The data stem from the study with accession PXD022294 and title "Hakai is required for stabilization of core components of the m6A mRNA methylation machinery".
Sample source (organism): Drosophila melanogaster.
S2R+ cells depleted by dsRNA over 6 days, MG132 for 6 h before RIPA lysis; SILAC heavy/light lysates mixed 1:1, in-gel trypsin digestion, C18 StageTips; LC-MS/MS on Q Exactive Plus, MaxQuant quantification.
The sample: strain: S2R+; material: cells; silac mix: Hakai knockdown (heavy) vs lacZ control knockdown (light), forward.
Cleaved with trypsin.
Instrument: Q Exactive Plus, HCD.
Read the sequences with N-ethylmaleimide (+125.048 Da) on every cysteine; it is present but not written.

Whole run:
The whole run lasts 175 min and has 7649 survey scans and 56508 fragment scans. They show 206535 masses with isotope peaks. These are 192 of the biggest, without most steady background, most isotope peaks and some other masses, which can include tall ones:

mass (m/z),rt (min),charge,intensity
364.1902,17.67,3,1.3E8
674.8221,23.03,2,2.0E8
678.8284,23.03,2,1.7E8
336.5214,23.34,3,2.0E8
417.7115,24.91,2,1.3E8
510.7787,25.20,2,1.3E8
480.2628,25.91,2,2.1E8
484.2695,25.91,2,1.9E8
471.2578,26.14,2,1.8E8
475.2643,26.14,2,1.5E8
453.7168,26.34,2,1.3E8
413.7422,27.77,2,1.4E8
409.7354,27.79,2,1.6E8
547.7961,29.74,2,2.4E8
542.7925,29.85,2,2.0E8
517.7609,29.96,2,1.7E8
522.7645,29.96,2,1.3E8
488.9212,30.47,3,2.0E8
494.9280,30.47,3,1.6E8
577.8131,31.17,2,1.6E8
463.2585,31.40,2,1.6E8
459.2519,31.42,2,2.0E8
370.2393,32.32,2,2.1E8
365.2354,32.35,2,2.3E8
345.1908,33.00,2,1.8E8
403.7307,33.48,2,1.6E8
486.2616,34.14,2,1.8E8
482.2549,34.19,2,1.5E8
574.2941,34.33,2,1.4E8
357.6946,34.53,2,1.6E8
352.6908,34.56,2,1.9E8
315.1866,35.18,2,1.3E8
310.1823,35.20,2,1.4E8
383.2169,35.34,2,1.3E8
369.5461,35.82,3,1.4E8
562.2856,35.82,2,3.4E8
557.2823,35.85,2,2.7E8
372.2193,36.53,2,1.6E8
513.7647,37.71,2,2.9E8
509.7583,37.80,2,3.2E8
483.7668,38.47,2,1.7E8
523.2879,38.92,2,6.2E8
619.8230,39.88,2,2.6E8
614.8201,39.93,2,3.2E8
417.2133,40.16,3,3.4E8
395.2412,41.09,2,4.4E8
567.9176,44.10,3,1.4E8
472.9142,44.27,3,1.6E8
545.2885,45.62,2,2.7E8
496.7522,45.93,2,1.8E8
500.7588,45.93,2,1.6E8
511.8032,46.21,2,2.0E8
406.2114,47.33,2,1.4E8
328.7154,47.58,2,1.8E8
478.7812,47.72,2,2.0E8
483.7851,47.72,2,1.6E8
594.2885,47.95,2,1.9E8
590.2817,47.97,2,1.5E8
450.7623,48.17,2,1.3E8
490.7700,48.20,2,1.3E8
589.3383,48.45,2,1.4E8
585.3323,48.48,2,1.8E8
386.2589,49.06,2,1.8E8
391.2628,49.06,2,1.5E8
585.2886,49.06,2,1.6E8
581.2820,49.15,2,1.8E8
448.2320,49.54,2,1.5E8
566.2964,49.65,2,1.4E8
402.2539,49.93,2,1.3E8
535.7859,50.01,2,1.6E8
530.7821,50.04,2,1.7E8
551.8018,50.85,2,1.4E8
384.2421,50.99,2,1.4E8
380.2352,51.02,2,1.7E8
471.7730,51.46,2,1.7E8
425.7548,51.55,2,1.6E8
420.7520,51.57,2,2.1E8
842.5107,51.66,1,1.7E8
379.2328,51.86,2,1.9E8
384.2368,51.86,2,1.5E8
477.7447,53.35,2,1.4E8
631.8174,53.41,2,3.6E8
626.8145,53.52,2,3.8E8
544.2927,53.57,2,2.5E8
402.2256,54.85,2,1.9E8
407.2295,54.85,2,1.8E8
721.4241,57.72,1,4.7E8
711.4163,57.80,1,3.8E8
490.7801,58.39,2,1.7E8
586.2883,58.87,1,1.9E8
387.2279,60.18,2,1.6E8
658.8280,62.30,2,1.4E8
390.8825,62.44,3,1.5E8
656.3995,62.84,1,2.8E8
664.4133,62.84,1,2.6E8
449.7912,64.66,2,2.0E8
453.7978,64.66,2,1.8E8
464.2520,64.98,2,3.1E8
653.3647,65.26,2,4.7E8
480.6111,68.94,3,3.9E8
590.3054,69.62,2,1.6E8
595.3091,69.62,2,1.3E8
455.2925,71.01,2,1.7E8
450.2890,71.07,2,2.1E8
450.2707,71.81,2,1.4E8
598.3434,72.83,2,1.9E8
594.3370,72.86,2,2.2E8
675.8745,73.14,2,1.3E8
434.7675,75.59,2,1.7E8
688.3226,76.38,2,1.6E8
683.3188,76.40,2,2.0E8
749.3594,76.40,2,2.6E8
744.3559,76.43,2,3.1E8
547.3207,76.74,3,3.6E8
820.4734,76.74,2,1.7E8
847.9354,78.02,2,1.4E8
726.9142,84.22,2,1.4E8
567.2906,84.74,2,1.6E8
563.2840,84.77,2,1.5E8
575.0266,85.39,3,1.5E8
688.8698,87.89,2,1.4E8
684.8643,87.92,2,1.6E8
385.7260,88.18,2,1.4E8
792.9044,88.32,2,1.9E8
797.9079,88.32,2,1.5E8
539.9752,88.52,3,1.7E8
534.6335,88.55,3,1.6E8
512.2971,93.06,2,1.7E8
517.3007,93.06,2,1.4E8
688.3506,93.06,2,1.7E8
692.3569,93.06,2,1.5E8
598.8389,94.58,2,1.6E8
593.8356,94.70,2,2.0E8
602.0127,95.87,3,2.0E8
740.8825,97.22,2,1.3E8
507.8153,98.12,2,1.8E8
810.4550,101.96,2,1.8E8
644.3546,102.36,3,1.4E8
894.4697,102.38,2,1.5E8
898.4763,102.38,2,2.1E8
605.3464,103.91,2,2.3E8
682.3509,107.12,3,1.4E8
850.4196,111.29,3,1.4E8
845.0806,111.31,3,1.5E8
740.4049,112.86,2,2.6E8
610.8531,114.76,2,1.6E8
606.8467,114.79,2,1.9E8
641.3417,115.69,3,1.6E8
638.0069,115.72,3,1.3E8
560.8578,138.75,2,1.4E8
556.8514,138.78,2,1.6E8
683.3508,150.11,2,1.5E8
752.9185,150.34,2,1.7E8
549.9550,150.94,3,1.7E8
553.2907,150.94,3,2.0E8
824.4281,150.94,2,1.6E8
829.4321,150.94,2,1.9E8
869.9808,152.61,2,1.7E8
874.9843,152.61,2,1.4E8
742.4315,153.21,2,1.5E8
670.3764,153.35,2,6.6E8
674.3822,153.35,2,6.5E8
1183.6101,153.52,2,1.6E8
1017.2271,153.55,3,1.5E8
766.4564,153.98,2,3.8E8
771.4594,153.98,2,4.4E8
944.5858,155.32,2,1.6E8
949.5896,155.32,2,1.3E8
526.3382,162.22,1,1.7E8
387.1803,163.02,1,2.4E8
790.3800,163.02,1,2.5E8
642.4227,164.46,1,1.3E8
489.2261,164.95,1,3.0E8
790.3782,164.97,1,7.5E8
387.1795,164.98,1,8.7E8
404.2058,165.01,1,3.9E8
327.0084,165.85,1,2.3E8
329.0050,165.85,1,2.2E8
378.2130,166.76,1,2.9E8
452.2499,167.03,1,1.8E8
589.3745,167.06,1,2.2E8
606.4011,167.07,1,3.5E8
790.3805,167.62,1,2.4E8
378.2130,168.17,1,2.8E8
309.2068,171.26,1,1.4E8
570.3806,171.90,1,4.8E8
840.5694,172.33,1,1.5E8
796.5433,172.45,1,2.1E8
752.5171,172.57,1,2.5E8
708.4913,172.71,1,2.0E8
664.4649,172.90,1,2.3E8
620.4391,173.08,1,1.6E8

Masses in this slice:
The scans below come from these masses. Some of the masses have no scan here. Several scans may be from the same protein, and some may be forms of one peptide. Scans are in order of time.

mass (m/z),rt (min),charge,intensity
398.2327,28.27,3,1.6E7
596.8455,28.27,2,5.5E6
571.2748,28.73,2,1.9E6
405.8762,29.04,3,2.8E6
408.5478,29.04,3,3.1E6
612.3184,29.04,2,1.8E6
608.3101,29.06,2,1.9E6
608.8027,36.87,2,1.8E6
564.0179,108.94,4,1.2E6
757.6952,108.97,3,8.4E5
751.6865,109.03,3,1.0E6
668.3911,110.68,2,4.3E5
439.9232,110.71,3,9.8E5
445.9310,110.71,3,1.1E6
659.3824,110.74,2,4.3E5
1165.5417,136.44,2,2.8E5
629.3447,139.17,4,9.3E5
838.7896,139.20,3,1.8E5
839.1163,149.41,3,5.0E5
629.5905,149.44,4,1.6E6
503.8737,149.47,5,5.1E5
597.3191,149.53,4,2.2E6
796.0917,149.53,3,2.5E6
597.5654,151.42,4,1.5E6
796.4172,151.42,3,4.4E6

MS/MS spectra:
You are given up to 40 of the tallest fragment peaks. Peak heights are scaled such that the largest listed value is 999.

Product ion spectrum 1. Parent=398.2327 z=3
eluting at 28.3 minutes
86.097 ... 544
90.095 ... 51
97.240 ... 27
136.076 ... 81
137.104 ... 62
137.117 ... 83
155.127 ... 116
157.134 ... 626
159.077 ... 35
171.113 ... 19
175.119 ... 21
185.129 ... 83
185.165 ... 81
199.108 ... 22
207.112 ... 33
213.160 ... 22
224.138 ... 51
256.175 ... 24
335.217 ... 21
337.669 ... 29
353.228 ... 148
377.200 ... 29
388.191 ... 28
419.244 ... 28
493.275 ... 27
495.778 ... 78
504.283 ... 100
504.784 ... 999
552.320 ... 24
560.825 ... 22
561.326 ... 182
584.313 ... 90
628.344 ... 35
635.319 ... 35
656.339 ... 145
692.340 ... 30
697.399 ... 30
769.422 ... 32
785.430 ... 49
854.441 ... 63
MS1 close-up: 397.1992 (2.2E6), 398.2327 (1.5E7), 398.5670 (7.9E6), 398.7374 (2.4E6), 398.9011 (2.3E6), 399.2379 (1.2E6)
Matched peaks: imm. L/I (86.097), imm. Y (136.076), y1-H2O (137.117), y1 (155.127), a2 (157.134), internal-IG (171.113), b2 (185.129), internal-PT (199.108), b3-H2O (224.138), y2 (256.175), y3-H2O (335.217), y3 (353.228), y9-H2O^2+ (495.778), y9^2+ (504.784), y10-H2O^2+ (552.320), y10^2+ (561.326), y7 (785.430)
Top hit: AIGR[Label:13C(6)15N(4)]PATYPTK[Label:13C(6)15N(2)], probability 99%
Protein: Eukaryotic translation initiation factor 5 (eIF5, Q9VXK6)

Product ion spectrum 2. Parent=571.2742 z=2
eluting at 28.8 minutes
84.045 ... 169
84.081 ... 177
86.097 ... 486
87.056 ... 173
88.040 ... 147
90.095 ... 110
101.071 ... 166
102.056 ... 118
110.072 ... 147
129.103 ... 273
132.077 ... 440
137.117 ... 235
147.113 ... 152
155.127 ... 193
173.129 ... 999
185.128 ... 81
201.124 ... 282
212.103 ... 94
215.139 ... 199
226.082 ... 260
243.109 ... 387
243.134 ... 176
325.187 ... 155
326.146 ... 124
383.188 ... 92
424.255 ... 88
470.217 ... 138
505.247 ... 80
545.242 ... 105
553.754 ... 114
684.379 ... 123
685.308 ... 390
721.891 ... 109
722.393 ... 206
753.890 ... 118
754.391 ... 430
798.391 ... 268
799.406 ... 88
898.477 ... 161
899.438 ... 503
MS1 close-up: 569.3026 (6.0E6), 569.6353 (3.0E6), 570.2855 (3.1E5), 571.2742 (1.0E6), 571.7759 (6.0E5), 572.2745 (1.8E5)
Matched peaks: imm. Q-NH3 (84.045), imm. L/I (86.097), a1 (87.056), imm. Q (101.071), y1-H2O (137.117), y1 (155.127), b2-NH3 (226.082), b2 (243.109), b3-H2O (326.146), y2 (383.188), y3 (470.217), y8-H2O^2+ (505.247), y5 (685.308), y6 (798.391), y7 (899.438)
Top hit: NQTISQSCK[Label:13C(6)15N(2)], probability 99%
Protein: Eukaryotic translation initiation factor 5 (eIF5, Q9VXK6)

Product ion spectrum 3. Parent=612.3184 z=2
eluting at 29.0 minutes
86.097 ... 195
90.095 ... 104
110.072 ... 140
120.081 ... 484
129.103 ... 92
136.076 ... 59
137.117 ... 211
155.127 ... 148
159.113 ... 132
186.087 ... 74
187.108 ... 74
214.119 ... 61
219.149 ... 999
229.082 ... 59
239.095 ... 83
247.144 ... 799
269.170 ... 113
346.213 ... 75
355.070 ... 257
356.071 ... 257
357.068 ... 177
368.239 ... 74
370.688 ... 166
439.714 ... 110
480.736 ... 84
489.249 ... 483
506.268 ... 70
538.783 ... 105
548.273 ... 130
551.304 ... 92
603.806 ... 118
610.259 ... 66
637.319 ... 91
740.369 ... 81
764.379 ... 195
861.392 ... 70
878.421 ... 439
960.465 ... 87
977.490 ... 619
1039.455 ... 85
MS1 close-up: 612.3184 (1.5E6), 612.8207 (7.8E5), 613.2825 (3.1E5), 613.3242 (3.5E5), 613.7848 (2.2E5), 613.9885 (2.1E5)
Matched peaks: imm. H (110.072), imm. F (120.081), y1-H2O (137.117), y1 (155.127), internal-VN (214.119), a2 (219.149), b2 (247.144), y2 (269.170), b3 (346.213), y3 (368.239), y8^2+ (439.714), y9-NH3^2+ (480.736), y9^2+ (489.249), y10^2+ (538.783), p-NH3^2+ (603.806), y7 (764.379), y8-NH3 (861.392), y8 (878.421), y9-NH3 (960.465), y9 (977.490)
Top hit: FVVNGSHDVNK[Label:13C(6)15N(2)], probability 99%
Protein: Eukaryotic translation initiation factor 5 (eIF5, Q9VXK6)

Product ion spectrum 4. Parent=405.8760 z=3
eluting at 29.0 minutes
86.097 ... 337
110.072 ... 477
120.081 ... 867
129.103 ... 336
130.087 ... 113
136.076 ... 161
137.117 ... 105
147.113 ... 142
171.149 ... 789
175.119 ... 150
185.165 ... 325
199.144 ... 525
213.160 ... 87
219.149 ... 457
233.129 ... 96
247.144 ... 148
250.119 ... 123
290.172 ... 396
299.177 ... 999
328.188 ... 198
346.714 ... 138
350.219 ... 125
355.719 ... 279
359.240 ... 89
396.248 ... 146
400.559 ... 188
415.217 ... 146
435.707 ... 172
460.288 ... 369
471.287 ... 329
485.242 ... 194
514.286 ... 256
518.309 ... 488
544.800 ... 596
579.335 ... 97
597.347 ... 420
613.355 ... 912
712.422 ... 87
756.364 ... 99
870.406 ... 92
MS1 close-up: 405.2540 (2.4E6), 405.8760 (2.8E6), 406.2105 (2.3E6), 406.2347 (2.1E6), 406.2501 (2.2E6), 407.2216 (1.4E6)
Compared with scan 3, the neutral mass is about 8.02 Da lighter. The peaks in common include that scan's b2. Moved by the same mass, divided by the ion's charge: that scan's y1 to 147.113, y7 to 756.364, y8 to 870.406, y8^2+ to 435.707, y9^2+ to 485.242.
Matched peaks: imm. H (110.072), imm. F (120.081), y1-H2O (129.103), y1-NH3 (130.087), y1 (147.113), a2 (219.149), b2 (247.144), y8^2+ (435.707), y9^2+ (485.242), y7 (756.364), y8 (870.406)
Top hit: FVVNGSHDVNK, probability 90%
Protein: Eukaryotic translation initiation factor 5 (eIF5, Q9VXK6)

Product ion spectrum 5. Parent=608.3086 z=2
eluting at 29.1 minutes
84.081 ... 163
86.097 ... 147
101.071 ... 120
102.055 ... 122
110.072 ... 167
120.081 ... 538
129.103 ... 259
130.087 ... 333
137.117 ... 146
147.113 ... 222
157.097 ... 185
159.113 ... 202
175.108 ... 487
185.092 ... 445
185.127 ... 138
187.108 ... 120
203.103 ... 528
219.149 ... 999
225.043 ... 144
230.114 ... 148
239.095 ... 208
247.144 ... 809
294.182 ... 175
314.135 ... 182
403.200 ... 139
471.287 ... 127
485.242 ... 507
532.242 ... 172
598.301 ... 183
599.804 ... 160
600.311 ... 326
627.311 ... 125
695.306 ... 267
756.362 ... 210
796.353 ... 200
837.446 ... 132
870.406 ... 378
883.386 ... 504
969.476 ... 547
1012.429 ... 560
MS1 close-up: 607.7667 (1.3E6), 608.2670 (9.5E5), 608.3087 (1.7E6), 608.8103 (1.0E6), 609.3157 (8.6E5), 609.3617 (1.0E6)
Same neutral mass as scan 4, in a different charge state and at about the same time. Recurring here: that scan's b2, y1, y7, y8 and y9^2+.
Matched peaks: imm. K-NH3 (84.081), imm. H (110.072), imm. F (120.081), y1-H2O (129.103), y1-NH3 (130.087), y1 (147.113), a2 (219.149), b2 (247.144), y9^2+ (485.242), y7 (756.362), y8 (870.406), y9 (969.476)
Top hit: FVVNGSHDVNK, probability 90%
Protein: Eukaryotic translation initiation factor 5 (eIF5, Q9VXK6)

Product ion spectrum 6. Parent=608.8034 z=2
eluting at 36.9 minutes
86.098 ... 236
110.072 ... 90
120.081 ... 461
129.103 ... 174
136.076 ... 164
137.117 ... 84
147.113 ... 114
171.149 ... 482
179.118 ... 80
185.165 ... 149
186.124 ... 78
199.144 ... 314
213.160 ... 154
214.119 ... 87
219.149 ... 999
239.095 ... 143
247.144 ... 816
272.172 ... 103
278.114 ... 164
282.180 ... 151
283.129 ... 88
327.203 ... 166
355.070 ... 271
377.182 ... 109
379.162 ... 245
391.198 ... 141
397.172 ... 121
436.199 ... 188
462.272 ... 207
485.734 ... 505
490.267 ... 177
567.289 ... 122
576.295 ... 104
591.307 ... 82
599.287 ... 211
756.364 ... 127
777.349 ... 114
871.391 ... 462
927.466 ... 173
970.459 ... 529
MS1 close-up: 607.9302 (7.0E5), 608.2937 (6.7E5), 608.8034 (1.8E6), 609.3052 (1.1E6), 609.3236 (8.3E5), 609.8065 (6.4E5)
Against scan 4, this peptide measures about 0.99 Da heavier. The peaks in common include scan 4's b2, y1 and y7. Shifted by that mass, divided by the ion's charge: that scan's y8 to 871.391, y8^2+ to 436.199, y9^2+ to 485.734.
Matched peaks: imm. H (110.072), imm. F (120.081), y1-H2O (129.103), y1 (147.113), internal-VV-CO (171.149), internal-VN-CO (186.124), internal-VV (199.144), internal-VN (214.119), a2 (219.149), b2 (247.144), y8^2+ (436.199), y9^2+ (485.734), y7 (756.364), y8 (871.391), y9 (970.459)
Top hit: FVVN[Deamidated]GSHDVNK, probability 70% or another sequence or form, probability 30%
Protein: Eukaryotic translation initiation factor 5 (eIF5, Q9VXK6), if the peptide is right

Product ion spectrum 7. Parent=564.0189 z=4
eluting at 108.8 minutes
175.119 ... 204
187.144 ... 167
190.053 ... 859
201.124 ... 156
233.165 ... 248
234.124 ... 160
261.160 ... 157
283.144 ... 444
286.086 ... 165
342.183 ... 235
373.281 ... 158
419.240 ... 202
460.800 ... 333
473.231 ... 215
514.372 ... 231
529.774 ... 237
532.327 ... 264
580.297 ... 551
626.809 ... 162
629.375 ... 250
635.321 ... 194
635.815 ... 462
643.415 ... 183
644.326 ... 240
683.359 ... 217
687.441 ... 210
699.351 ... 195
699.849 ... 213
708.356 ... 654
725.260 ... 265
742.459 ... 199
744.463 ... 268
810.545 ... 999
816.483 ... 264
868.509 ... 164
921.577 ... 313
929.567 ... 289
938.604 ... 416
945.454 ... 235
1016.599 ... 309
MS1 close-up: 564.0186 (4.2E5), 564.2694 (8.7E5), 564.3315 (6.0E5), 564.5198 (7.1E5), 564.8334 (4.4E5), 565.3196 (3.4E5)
Matched peaks: y1 (175.119), a2 (283.144), y5^2+ (342.183), y7^2+ (473.231), y8^2+ (529.774), y9^2+ (580.297), y10-H2O^2+ (635.321), y10-NH3^2+ (635.815), y10^2+ (644.326), y5 (683.359), y12-H2O^2+ (699.351), y12-NH3^2+ (699.849), y12^2+ (708.356), b5 (725.260), y7 (945.454)
Top hit: YFGCELGAQTLFDHKNER, probability 90%
Protein: Eukaryotic translation initiation factor 5 (eIF5, Q9VXK6)

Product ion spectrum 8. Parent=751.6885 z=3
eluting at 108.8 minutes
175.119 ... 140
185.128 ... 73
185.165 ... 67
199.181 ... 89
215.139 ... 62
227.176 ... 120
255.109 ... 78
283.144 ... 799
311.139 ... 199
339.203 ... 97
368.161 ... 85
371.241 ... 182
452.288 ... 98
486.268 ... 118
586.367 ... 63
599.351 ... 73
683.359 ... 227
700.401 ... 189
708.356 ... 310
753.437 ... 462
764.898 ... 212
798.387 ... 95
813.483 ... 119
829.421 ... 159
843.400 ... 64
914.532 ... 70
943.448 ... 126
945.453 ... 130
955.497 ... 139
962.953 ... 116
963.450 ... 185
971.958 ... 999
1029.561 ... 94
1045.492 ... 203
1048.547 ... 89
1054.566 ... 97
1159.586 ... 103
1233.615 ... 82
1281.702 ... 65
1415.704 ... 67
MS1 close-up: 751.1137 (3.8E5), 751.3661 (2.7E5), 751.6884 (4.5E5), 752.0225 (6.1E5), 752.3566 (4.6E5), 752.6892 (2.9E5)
Same neutral mass as scan 7, at another charge and at about the same time. Shared peaks include scan 7's y1, y5, y7 and y12^2+.
Matched peaks: y1 (175.119), internal-TL (215.139), a2 (283.144), b2 (311.139), b3 (368.161), y5 (683.359), y12^2+ (708.356), y13^2+ (764.898), y6 (798.387), y14^2+ (829.421), y15^2+ (943.448), y7 (945.453), y16-H2O^2+ (962.953), y16-NH3^2+ (963.450), y16^2+ (971.958), y17^2+ (1045.492), y9 (1159.586), y12 (1415.704)
Top hit: YFGCELGAQTLFDHKNER, probability 99%
Protein: Eukaryotic translation initiation factor 5 (eIF5, Q9VXK6)

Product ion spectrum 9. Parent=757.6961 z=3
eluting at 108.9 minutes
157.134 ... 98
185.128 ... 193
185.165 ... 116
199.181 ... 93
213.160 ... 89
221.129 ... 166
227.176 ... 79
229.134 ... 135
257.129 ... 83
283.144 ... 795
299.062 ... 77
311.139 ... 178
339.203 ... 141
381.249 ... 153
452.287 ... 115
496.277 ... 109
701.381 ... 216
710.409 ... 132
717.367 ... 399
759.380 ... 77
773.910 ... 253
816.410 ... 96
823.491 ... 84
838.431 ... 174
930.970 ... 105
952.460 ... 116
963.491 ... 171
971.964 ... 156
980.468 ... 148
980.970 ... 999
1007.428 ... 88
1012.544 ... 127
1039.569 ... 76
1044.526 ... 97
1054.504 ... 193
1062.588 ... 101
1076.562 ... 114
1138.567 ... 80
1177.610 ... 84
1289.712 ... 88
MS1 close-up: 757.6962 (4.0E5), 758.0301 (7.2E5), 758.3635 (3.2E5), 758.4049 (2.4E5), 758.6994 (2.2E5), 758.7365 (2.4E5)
Against scan 8, this peptide measures about 18.02 Da heavier. The peaks in common include scan 8's b2. Shifted by that mass, divided by the ion's charge: scan 8's y5 to 701.381, y6 to 816.410, y9 to 1177.610, y12^2+ to 717.367, y13^2+ to 773.910.
Matched peaks: y1 (185.128), a2 (283.144), b2 (311.139), y5 (701.381), y12^2+ (717.367), y13^2+ (773.910), y6 (816.410), y14^2+ (838.431), y15^2+ (952.460), y16-H2O^2+ (971.964), y16^2+ (980.970), y17^2+ (1054.504), y8 (1076.562), y9 (1177.610)
Top hit: YFGCELGAQTLFDHK[Label:13C(6)15N(2)]NER[Label:13C(6)15N(4)], probability 99%
Protein: Eukaryotic translation initiation factor 5 (eIF5, Q9VXK6)

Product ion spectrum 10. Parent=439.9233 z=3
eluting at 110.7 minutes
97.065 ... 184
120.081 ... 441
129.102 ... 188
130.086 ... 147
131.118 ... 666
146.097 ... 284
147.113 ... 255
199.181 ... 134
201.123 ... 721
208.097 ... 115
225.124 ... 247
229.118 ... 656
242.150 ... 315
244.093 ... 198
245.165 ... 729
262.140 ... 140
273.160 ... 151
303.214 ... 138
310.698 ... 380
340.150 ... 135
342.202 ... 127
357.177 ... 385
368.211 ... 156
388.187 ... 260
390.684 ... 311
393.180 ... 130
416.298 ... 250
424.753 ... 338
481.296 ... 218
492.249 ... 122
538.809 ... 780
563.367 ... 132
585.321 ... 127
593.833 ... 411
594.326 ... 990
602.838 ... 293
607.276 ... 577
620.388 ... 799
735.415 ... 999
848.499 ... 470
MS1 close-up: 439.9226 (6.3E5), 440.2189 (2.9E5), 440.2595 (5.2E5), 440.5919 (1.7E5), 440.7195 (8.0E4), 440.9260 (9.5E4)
Matched peaks: imm. F (120.081), y1-H2O (129.102), y1-NH3 (130.086), y1 (147.113), internal-DL-CO (201.123), b2-NH3 (225.124), internal-DL (229.118), b2 (242.150), internal-QD (244.093), y2 (303.214), y5^2+ (310.698), b3-NH3 (340.150), internal-DLL (342.202), b3 (357.177), y6^2+ (368.211), y3 (416.298), y7^2+ (424.753), y8^2+ (481.296), y9^2+ (538.809), y4 (563.367), y10-H2O^2+ (593.833), y10-NH3^2+ (594.326), y10^2+ (602.838), y5 (620.388), y6 (735.415), y7 (848.499)
Top hit: LQDLLDGFIRK, probability 99%
Protein: Eukaryotic translation initiation factor 5 (eIF5, Q9VXK6)

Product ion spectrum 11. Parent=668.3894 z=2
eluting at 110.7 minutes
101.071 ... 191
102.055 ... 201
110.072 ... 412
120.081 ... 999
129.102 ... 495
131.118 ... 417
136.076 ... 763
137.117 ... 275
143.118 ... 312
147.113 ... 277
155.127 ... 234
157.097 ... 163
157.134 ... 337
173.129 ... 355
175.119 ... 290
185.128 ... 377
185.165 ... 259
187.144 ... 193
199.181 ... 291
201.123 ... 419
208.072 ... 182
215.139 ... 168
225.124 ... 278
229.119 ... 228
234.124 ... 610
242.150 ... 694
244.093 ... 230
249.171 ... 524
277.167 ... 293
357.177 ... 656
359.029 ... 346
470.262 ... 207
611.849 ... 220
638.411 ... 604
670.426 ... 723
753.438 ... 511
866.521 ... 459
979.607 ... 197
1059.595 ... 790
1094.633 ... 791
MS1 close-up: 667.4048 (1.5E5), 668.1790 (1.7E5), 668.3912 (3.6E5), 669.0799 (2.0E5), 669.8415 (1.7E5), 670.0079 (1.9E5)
Compared with scan 10, the neutral mass is about 18.02 Da heavier. Shared peaks include scan 10's b2 and b3. Shifted by that mass, divided by the ion's charge: scan 10's y5 to 638.411, y6 to 753.438, y7 to 866.521, y10^2+ to 611.849.
Matched peaks: imm. Q (101.071), imm. F (120.081), y1-H2O (137.117), y1 (155.127), b2-NH3 (225.124), b2 (242.150), b3 (357.177), b4 (470.262), y10^2+ (611.849), y5 (638.411), y6 (753.438), y7 (866.521), y8 (979.607), y9 (1094.633)
Top hit: LQDLLDGFIR[Label:13C(6)15N(4)]K[Label:13C(6)15N(2)], probability 90%
Protein: Eukaryotic translation initiation factor 5 (eIF5, Q9VXK6)

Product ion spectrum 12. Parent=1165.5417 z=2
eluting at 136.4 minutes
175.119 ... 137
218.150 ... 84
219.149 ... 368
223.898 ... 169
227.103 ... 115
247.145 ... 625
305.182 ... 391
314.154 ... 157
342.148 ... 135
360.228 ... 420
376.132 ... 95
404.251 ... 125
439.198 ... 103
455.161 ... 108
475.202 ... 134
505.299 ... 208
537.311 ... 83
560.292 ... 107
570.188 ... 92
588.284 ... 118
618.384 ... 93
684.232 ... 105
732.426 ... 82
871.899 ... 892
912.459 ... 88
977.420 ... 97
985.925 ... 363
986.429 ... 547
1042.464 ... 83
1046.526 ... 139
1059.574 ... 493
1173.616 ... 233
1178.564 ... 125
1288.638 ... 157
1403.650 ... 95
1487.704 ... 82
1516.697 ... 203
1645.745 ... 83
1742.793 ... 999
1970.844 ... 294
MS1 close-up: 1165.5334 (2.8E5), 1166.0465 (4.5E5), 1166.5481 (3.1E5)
Matched peaks: y2 (218.150), a2 (219.149), internal-PE (227.103), b2 (247.145), y3 (305.182), internal-LC-CO (314.154), internal-LC (342.148), b3 (360.228), y4 (404.251), internal-CPE (455.161), y5 (505.299), a4 (560.292), internal-PECD (570.188), b4 (588.284), y6 (618.384), internal-PECDN (684.232), y7 (732.426), y15^2+ (871.899), y16-NH3^2+ (977.420), y16^2+ (985.925), y16^2+ isotope (986.429), y17^2+ (1042.464), y10 (1059.574), y11 (1173.616), y12 (1288.638), y13 (1516.697), y14 (1645.745), y15 (1742.793), y16 (1970.844)
Top hit: FVLCPECDNPETNLTVSAK, probability 99%
Protein: Eukaryotic translation initiation factor 5 (eIF5, Q9VXK6)

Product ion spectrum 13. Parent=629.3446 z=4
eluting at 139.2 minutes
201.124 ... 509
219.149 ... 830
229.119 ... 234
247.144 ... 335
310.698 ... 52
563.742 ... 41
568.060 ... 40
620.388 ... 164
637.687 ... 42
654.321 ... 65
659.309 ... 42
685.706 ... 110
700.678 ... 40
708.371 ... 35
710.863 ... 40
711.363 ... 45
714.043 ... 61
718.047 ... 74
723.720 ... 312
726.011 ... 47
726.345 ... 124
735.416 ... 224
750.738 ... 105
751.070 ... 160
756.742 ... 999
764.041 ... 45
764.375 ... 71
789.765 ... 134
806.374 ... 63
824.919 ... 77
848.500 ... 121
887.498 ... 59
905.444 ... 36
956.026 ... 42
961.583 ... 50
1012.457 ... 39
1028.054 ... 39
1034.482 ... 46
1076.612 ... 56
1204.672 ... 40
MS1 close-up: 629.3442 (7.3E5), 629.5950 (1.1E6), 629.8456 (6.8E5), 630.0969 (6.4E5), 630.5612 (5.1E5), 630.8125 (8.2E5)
Relative to scan 10, the neutral mass is about 1196.60 Da heavier. Recurring here: scan 10's y5, y5^2+, y6 and y7.
Matched peaks: internal-DL-CO (201.124), a2 (219.149), internal-DL (229.119), b2 (247.144), y5^2+ (310.698), y5 (620.388), y16^3+ (637.687), y18^3+ (685.706), b13-NH3^2+ (711.363), y19^3+ (723.720), y6 (735.416), y20^3+ (756.742), y21^3+ (789.765), b15-H2O^2+ (824.919), y7 (848.500), y15^2+ (887.498), y16^2+ (956.026), y8 (961.583), y18^2+ (1028.054), y9 (1076.612), y10 (1204.672)
Top hit: FVVNGSHDVNKLQDLLDGFIRK, probability 99%
Protein: Eukaryotic translation initiation factor 5 (eIF5, Q9VXK6)

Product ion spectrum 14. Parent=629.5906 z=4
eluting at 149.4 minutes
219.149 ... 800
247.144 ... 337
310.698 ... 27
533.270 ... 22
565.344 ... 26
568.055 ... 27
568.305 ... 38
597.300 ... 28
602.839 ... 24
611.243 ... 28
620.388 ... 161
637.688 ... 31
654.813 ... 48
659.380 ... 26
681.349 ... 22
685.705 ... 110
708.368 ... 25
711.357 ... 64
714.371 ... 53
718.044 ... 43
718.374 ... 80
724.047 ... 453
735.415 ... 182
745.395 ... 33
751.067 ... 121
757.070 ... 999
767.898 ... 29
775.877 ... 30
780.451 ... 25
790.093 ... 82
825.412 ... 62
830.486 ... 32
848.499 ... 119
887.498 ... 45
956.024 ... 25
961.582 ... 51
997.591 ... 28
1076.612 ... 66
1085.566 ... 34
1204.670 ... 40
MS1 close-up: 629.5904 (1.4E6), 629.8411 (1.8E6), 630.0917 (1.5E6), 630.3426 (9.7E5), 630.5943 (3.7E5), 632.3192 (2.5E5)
Compared with scan 13, the neutral mass is about 0.98 Da heavier. Shared peaks include scan 13's y7, y8, y9, y10, y15^2+, y16^2+, y16^3+ and y18^3+. Moved by the same mass, divided by the ion's charge: scan 13's y19^3+ to 724.047, y20^3+ to 757.070, y21^3+ to 790.093.
Matched peaks: a2 (219.149), b2 (247.144), y5^2+ (310.698), y20^4+ (568.055), y20^4+ isotope (568.305), y10^2+ (602.839), y5 (620.388), y16^3+ (637.688), y11^2+ (659.380), y18^3+ (685.705), b13-H2O^2+ (711.357), y19^3+ (724.047), y6 (735.415), y20^3+ (757.070), y13^2+ (780.451), y21^3+ (790.093), b15-H2O^2+ (825.412), y7-H2O (830.486), y7 (848.499), y15^2+ (887.498), y16^2+ (956.024), y8 (961.582), y9 (1076.612), y19^2+ (1085.566), y10 (1204.670)
Top hit: FVVN[Deamidated]GSHDVNKLQDLLDGFIRK, probability 90%
Protein: Eukaryotic translation initiation factor 5 (eIF5, Q9VXK6)

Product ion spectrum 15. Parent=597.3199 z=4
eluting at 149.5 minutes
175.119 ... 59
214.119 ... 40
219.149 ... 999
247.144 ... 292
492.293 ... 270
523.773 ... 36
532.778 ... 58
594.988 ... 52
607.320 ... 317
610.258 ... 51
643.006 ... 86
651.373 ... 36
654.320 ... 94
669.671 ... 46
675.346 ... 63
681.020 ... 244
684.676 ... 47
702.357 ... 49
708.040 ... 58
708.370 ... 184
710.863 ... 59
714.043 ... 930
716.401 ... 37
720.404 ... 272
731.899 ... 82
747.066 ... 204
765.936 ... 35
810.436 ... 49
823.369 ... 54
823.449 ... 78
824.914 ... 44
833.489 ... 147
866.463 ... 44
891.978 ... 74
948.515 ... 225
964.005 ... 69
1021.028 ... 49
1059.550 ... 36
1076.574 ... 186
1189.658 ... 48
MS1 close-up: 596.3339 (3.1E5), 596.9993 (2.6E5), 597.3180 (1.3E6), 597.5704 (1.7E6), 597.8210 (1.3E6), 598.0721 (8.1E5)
Relative to scan 13, the neutral mass is about 128.10 Da lighter. Recurring here: that scan's b2. Moved by the same mass: that scan's y5 to 492.293 (y4 here), y6 to 607.320 (y5 here), y7 to 720.404 (y6 here), y8 to 833.489 (y7 here), y9 to 948.515 (y8 here).
Matched peaks: y1 (175.119), internal-VN (214.119), a2 (219.149), b2 (247.144), y4 (492.293), y15^3+ (594.988), y5 (607.320), y17^3+ (643.006), y18^3+ (681.020), y19^3+ (714.043), y12^2+ (716.401), y6 (720.404), y20^3+ (747.066), y13^2+ (765.936), y14^2+ (823.449), y7 (833.489), y15^2+ (891.978), y8 (948.515), y17^2+ (964.005), y18^2+ (1021.028), y9-NH3 (1059.550), y9 (1076.574), y10 (1189.658)
Top hit: FVVNGSHDVNKLQDLLDGFIR, probability 99%
Protein: Eukaryotic translation initiation factor 5 (eIF5, Q9VXK6)

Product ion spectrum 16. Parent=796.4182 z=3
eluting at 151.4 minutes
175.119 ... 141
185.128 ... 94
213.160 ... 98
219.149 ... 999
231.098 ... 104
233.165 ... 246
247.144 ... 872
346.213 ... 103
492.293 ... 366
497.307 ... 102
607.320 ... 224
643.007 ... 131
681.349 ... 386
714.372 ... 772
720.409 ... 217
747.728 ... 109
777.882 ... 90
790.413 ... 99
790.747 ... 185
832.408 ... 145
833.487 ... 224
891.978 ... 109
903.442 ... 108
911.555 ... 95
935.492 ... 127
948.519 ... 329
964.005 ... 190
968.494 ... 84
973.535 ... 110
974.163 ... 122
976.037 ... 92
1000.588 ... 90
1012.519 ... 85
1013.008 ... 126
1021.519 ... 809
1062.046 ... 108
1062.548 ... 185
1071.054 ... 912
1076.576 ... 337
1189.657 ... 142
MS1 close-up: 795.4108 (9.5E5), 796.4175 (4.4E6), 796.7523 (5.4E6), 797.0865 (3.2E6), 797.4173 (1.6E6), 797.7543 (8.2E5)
Against scan 15, the neutral mass is about 0.98 Da heavier. Shared peaks include that scan's y5, y6, y7, y8, y9, y10, y15^2+ and y17^2+. Shifted by that mass, divided by the ion's charge: that scan's y18^2+ to 1021.519, y18^3+ to 681.349, y19^3+ to 714.372.
Matched peaks: y1 (175.119), a2 (219.149), b2 (247.144), b3 (346.213), y4 (492.293), y5 (607.320), y18^3+ (681.349), y19^3+ (714.372), y6 (720.409), b14^2+ (777.882), p-H2O^3+ (790.413), p-NH3^3+ (790.747), y7 (833.487), y15^2+ (891.978), y16^2+ (935.492), y8 (948.519), y17^2+ (964.005), y18-H2O^2+ (1012.519), y18-NH3^2+ (1013.008), y18^2+ (1021.519), y19-H2O^2+ (1062.046), y19-NH3^2+ (1062.548), y19^2+ (1071.054), y9 (1076.576), y10 (1189.657)
Top hit: FVVN[Deamidated]GSHDVNKLQDLLDGFIR, probability 99%
Protein: Eukaryotic translation initiation factor 5 (eIF5, Q9VXK6)

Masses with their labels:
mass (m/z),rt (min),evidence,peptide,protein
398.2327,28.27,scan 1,AIGR[Label:13C(6)15N(4)]PATYPTK[Label:13C(6)15N(2)],eIF5
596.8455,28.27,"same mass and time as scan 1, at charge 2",AIGR[Label:13C(6)15N(4)]PATYPTK[Label:13C(6)15N(2)],eIF5
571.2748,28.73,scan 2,NQTISQSCK[Label:13C(6)15N(2)],eIF5
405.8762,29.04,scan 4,FVVNGSHDVNK,eIF5
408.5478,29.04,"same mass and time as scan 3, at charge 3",FVVNGSHDVNK[Label:13C(6)15N(2)],eIF5
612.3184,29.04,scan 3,FVVNGSHDVNK[Label:13C(6)15N(2)],eIF5
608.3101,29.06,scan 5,FVVNGSHDVNK,eIF5
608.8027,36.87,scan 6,FVVN[Deamidated]GSHDVNK (uncertain),"eIF5, if the peptide is right"
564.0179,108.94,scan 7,YFGCELGAQTLFDHKNER,eIF5
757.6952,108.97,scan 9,YFGCELGAQTLFDHK[Label:13C(6)15N(2)]NER[Label:13C(6)15N(4)],eIF5
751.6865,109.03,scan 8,YFGCELGAQTLFDHKNER,eIF5
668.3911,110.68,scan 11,LQDLLDGFIR[Label:13C(6)15N(4)]K[Label:13C(6)15N(2)],eIF5
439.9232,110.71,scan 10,LQDLLDGFIRK,eIF5
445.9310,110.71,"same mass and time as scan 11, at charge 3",LQDLLDGFIR[Label:13C(6)15N(4)]K[Label:13C(6)15N(2)],eIF5
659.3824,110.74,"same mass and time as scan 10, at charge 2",LQDLLDGFIRK,eIF5
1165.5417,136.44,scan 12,FVLCPECDNPETNLTVSAK,eIF5
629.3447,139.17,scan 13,FVVNGSHDVNKLQDLLDGFIRK,eIF5
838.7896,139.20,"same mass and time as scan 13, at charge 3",FVVNGSHDVNKLQDLLDGFIRK,eIF5
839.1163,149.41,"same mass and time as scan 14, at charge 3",FVVN[Deamidated]GSHDVNKLQDLLDGFIRK,eIF5
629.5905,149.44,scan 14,FVVN[Deamidated]GSHDVNKLQDLLDGFIRK,eIF5
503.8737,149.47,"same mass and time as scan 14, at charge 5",FVVN[Deamidated]GSHDVNKLQDLLDGFIRK,eIF5
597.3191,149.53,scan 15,FVVNGSHDVNKLQDLLDGFIR,eIF5
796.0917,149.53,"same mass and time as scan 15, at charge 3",FVVNGSHDVNKLQDLLDGFIR,eIF5
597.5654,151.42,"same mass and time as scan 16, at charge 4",FVVN[Deamidated]GSHDVNKLQDLLDGFIR,eIF5
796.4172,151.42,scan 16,FVVN[Deamidated]GSHDVNKLQDLLDGFIR,eIF5

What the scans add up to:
- Scans 1, 2, 3, 4, 5, 7, 8, 9, 10, 11, 12, 13, 14, 15 and 16: 8 peptides of Eukaryotic translation initiation factor 5 (eIF5, Q9VXK6). These scans cover residues 46-124 of its 464 residues. Scan 6 may belong here too.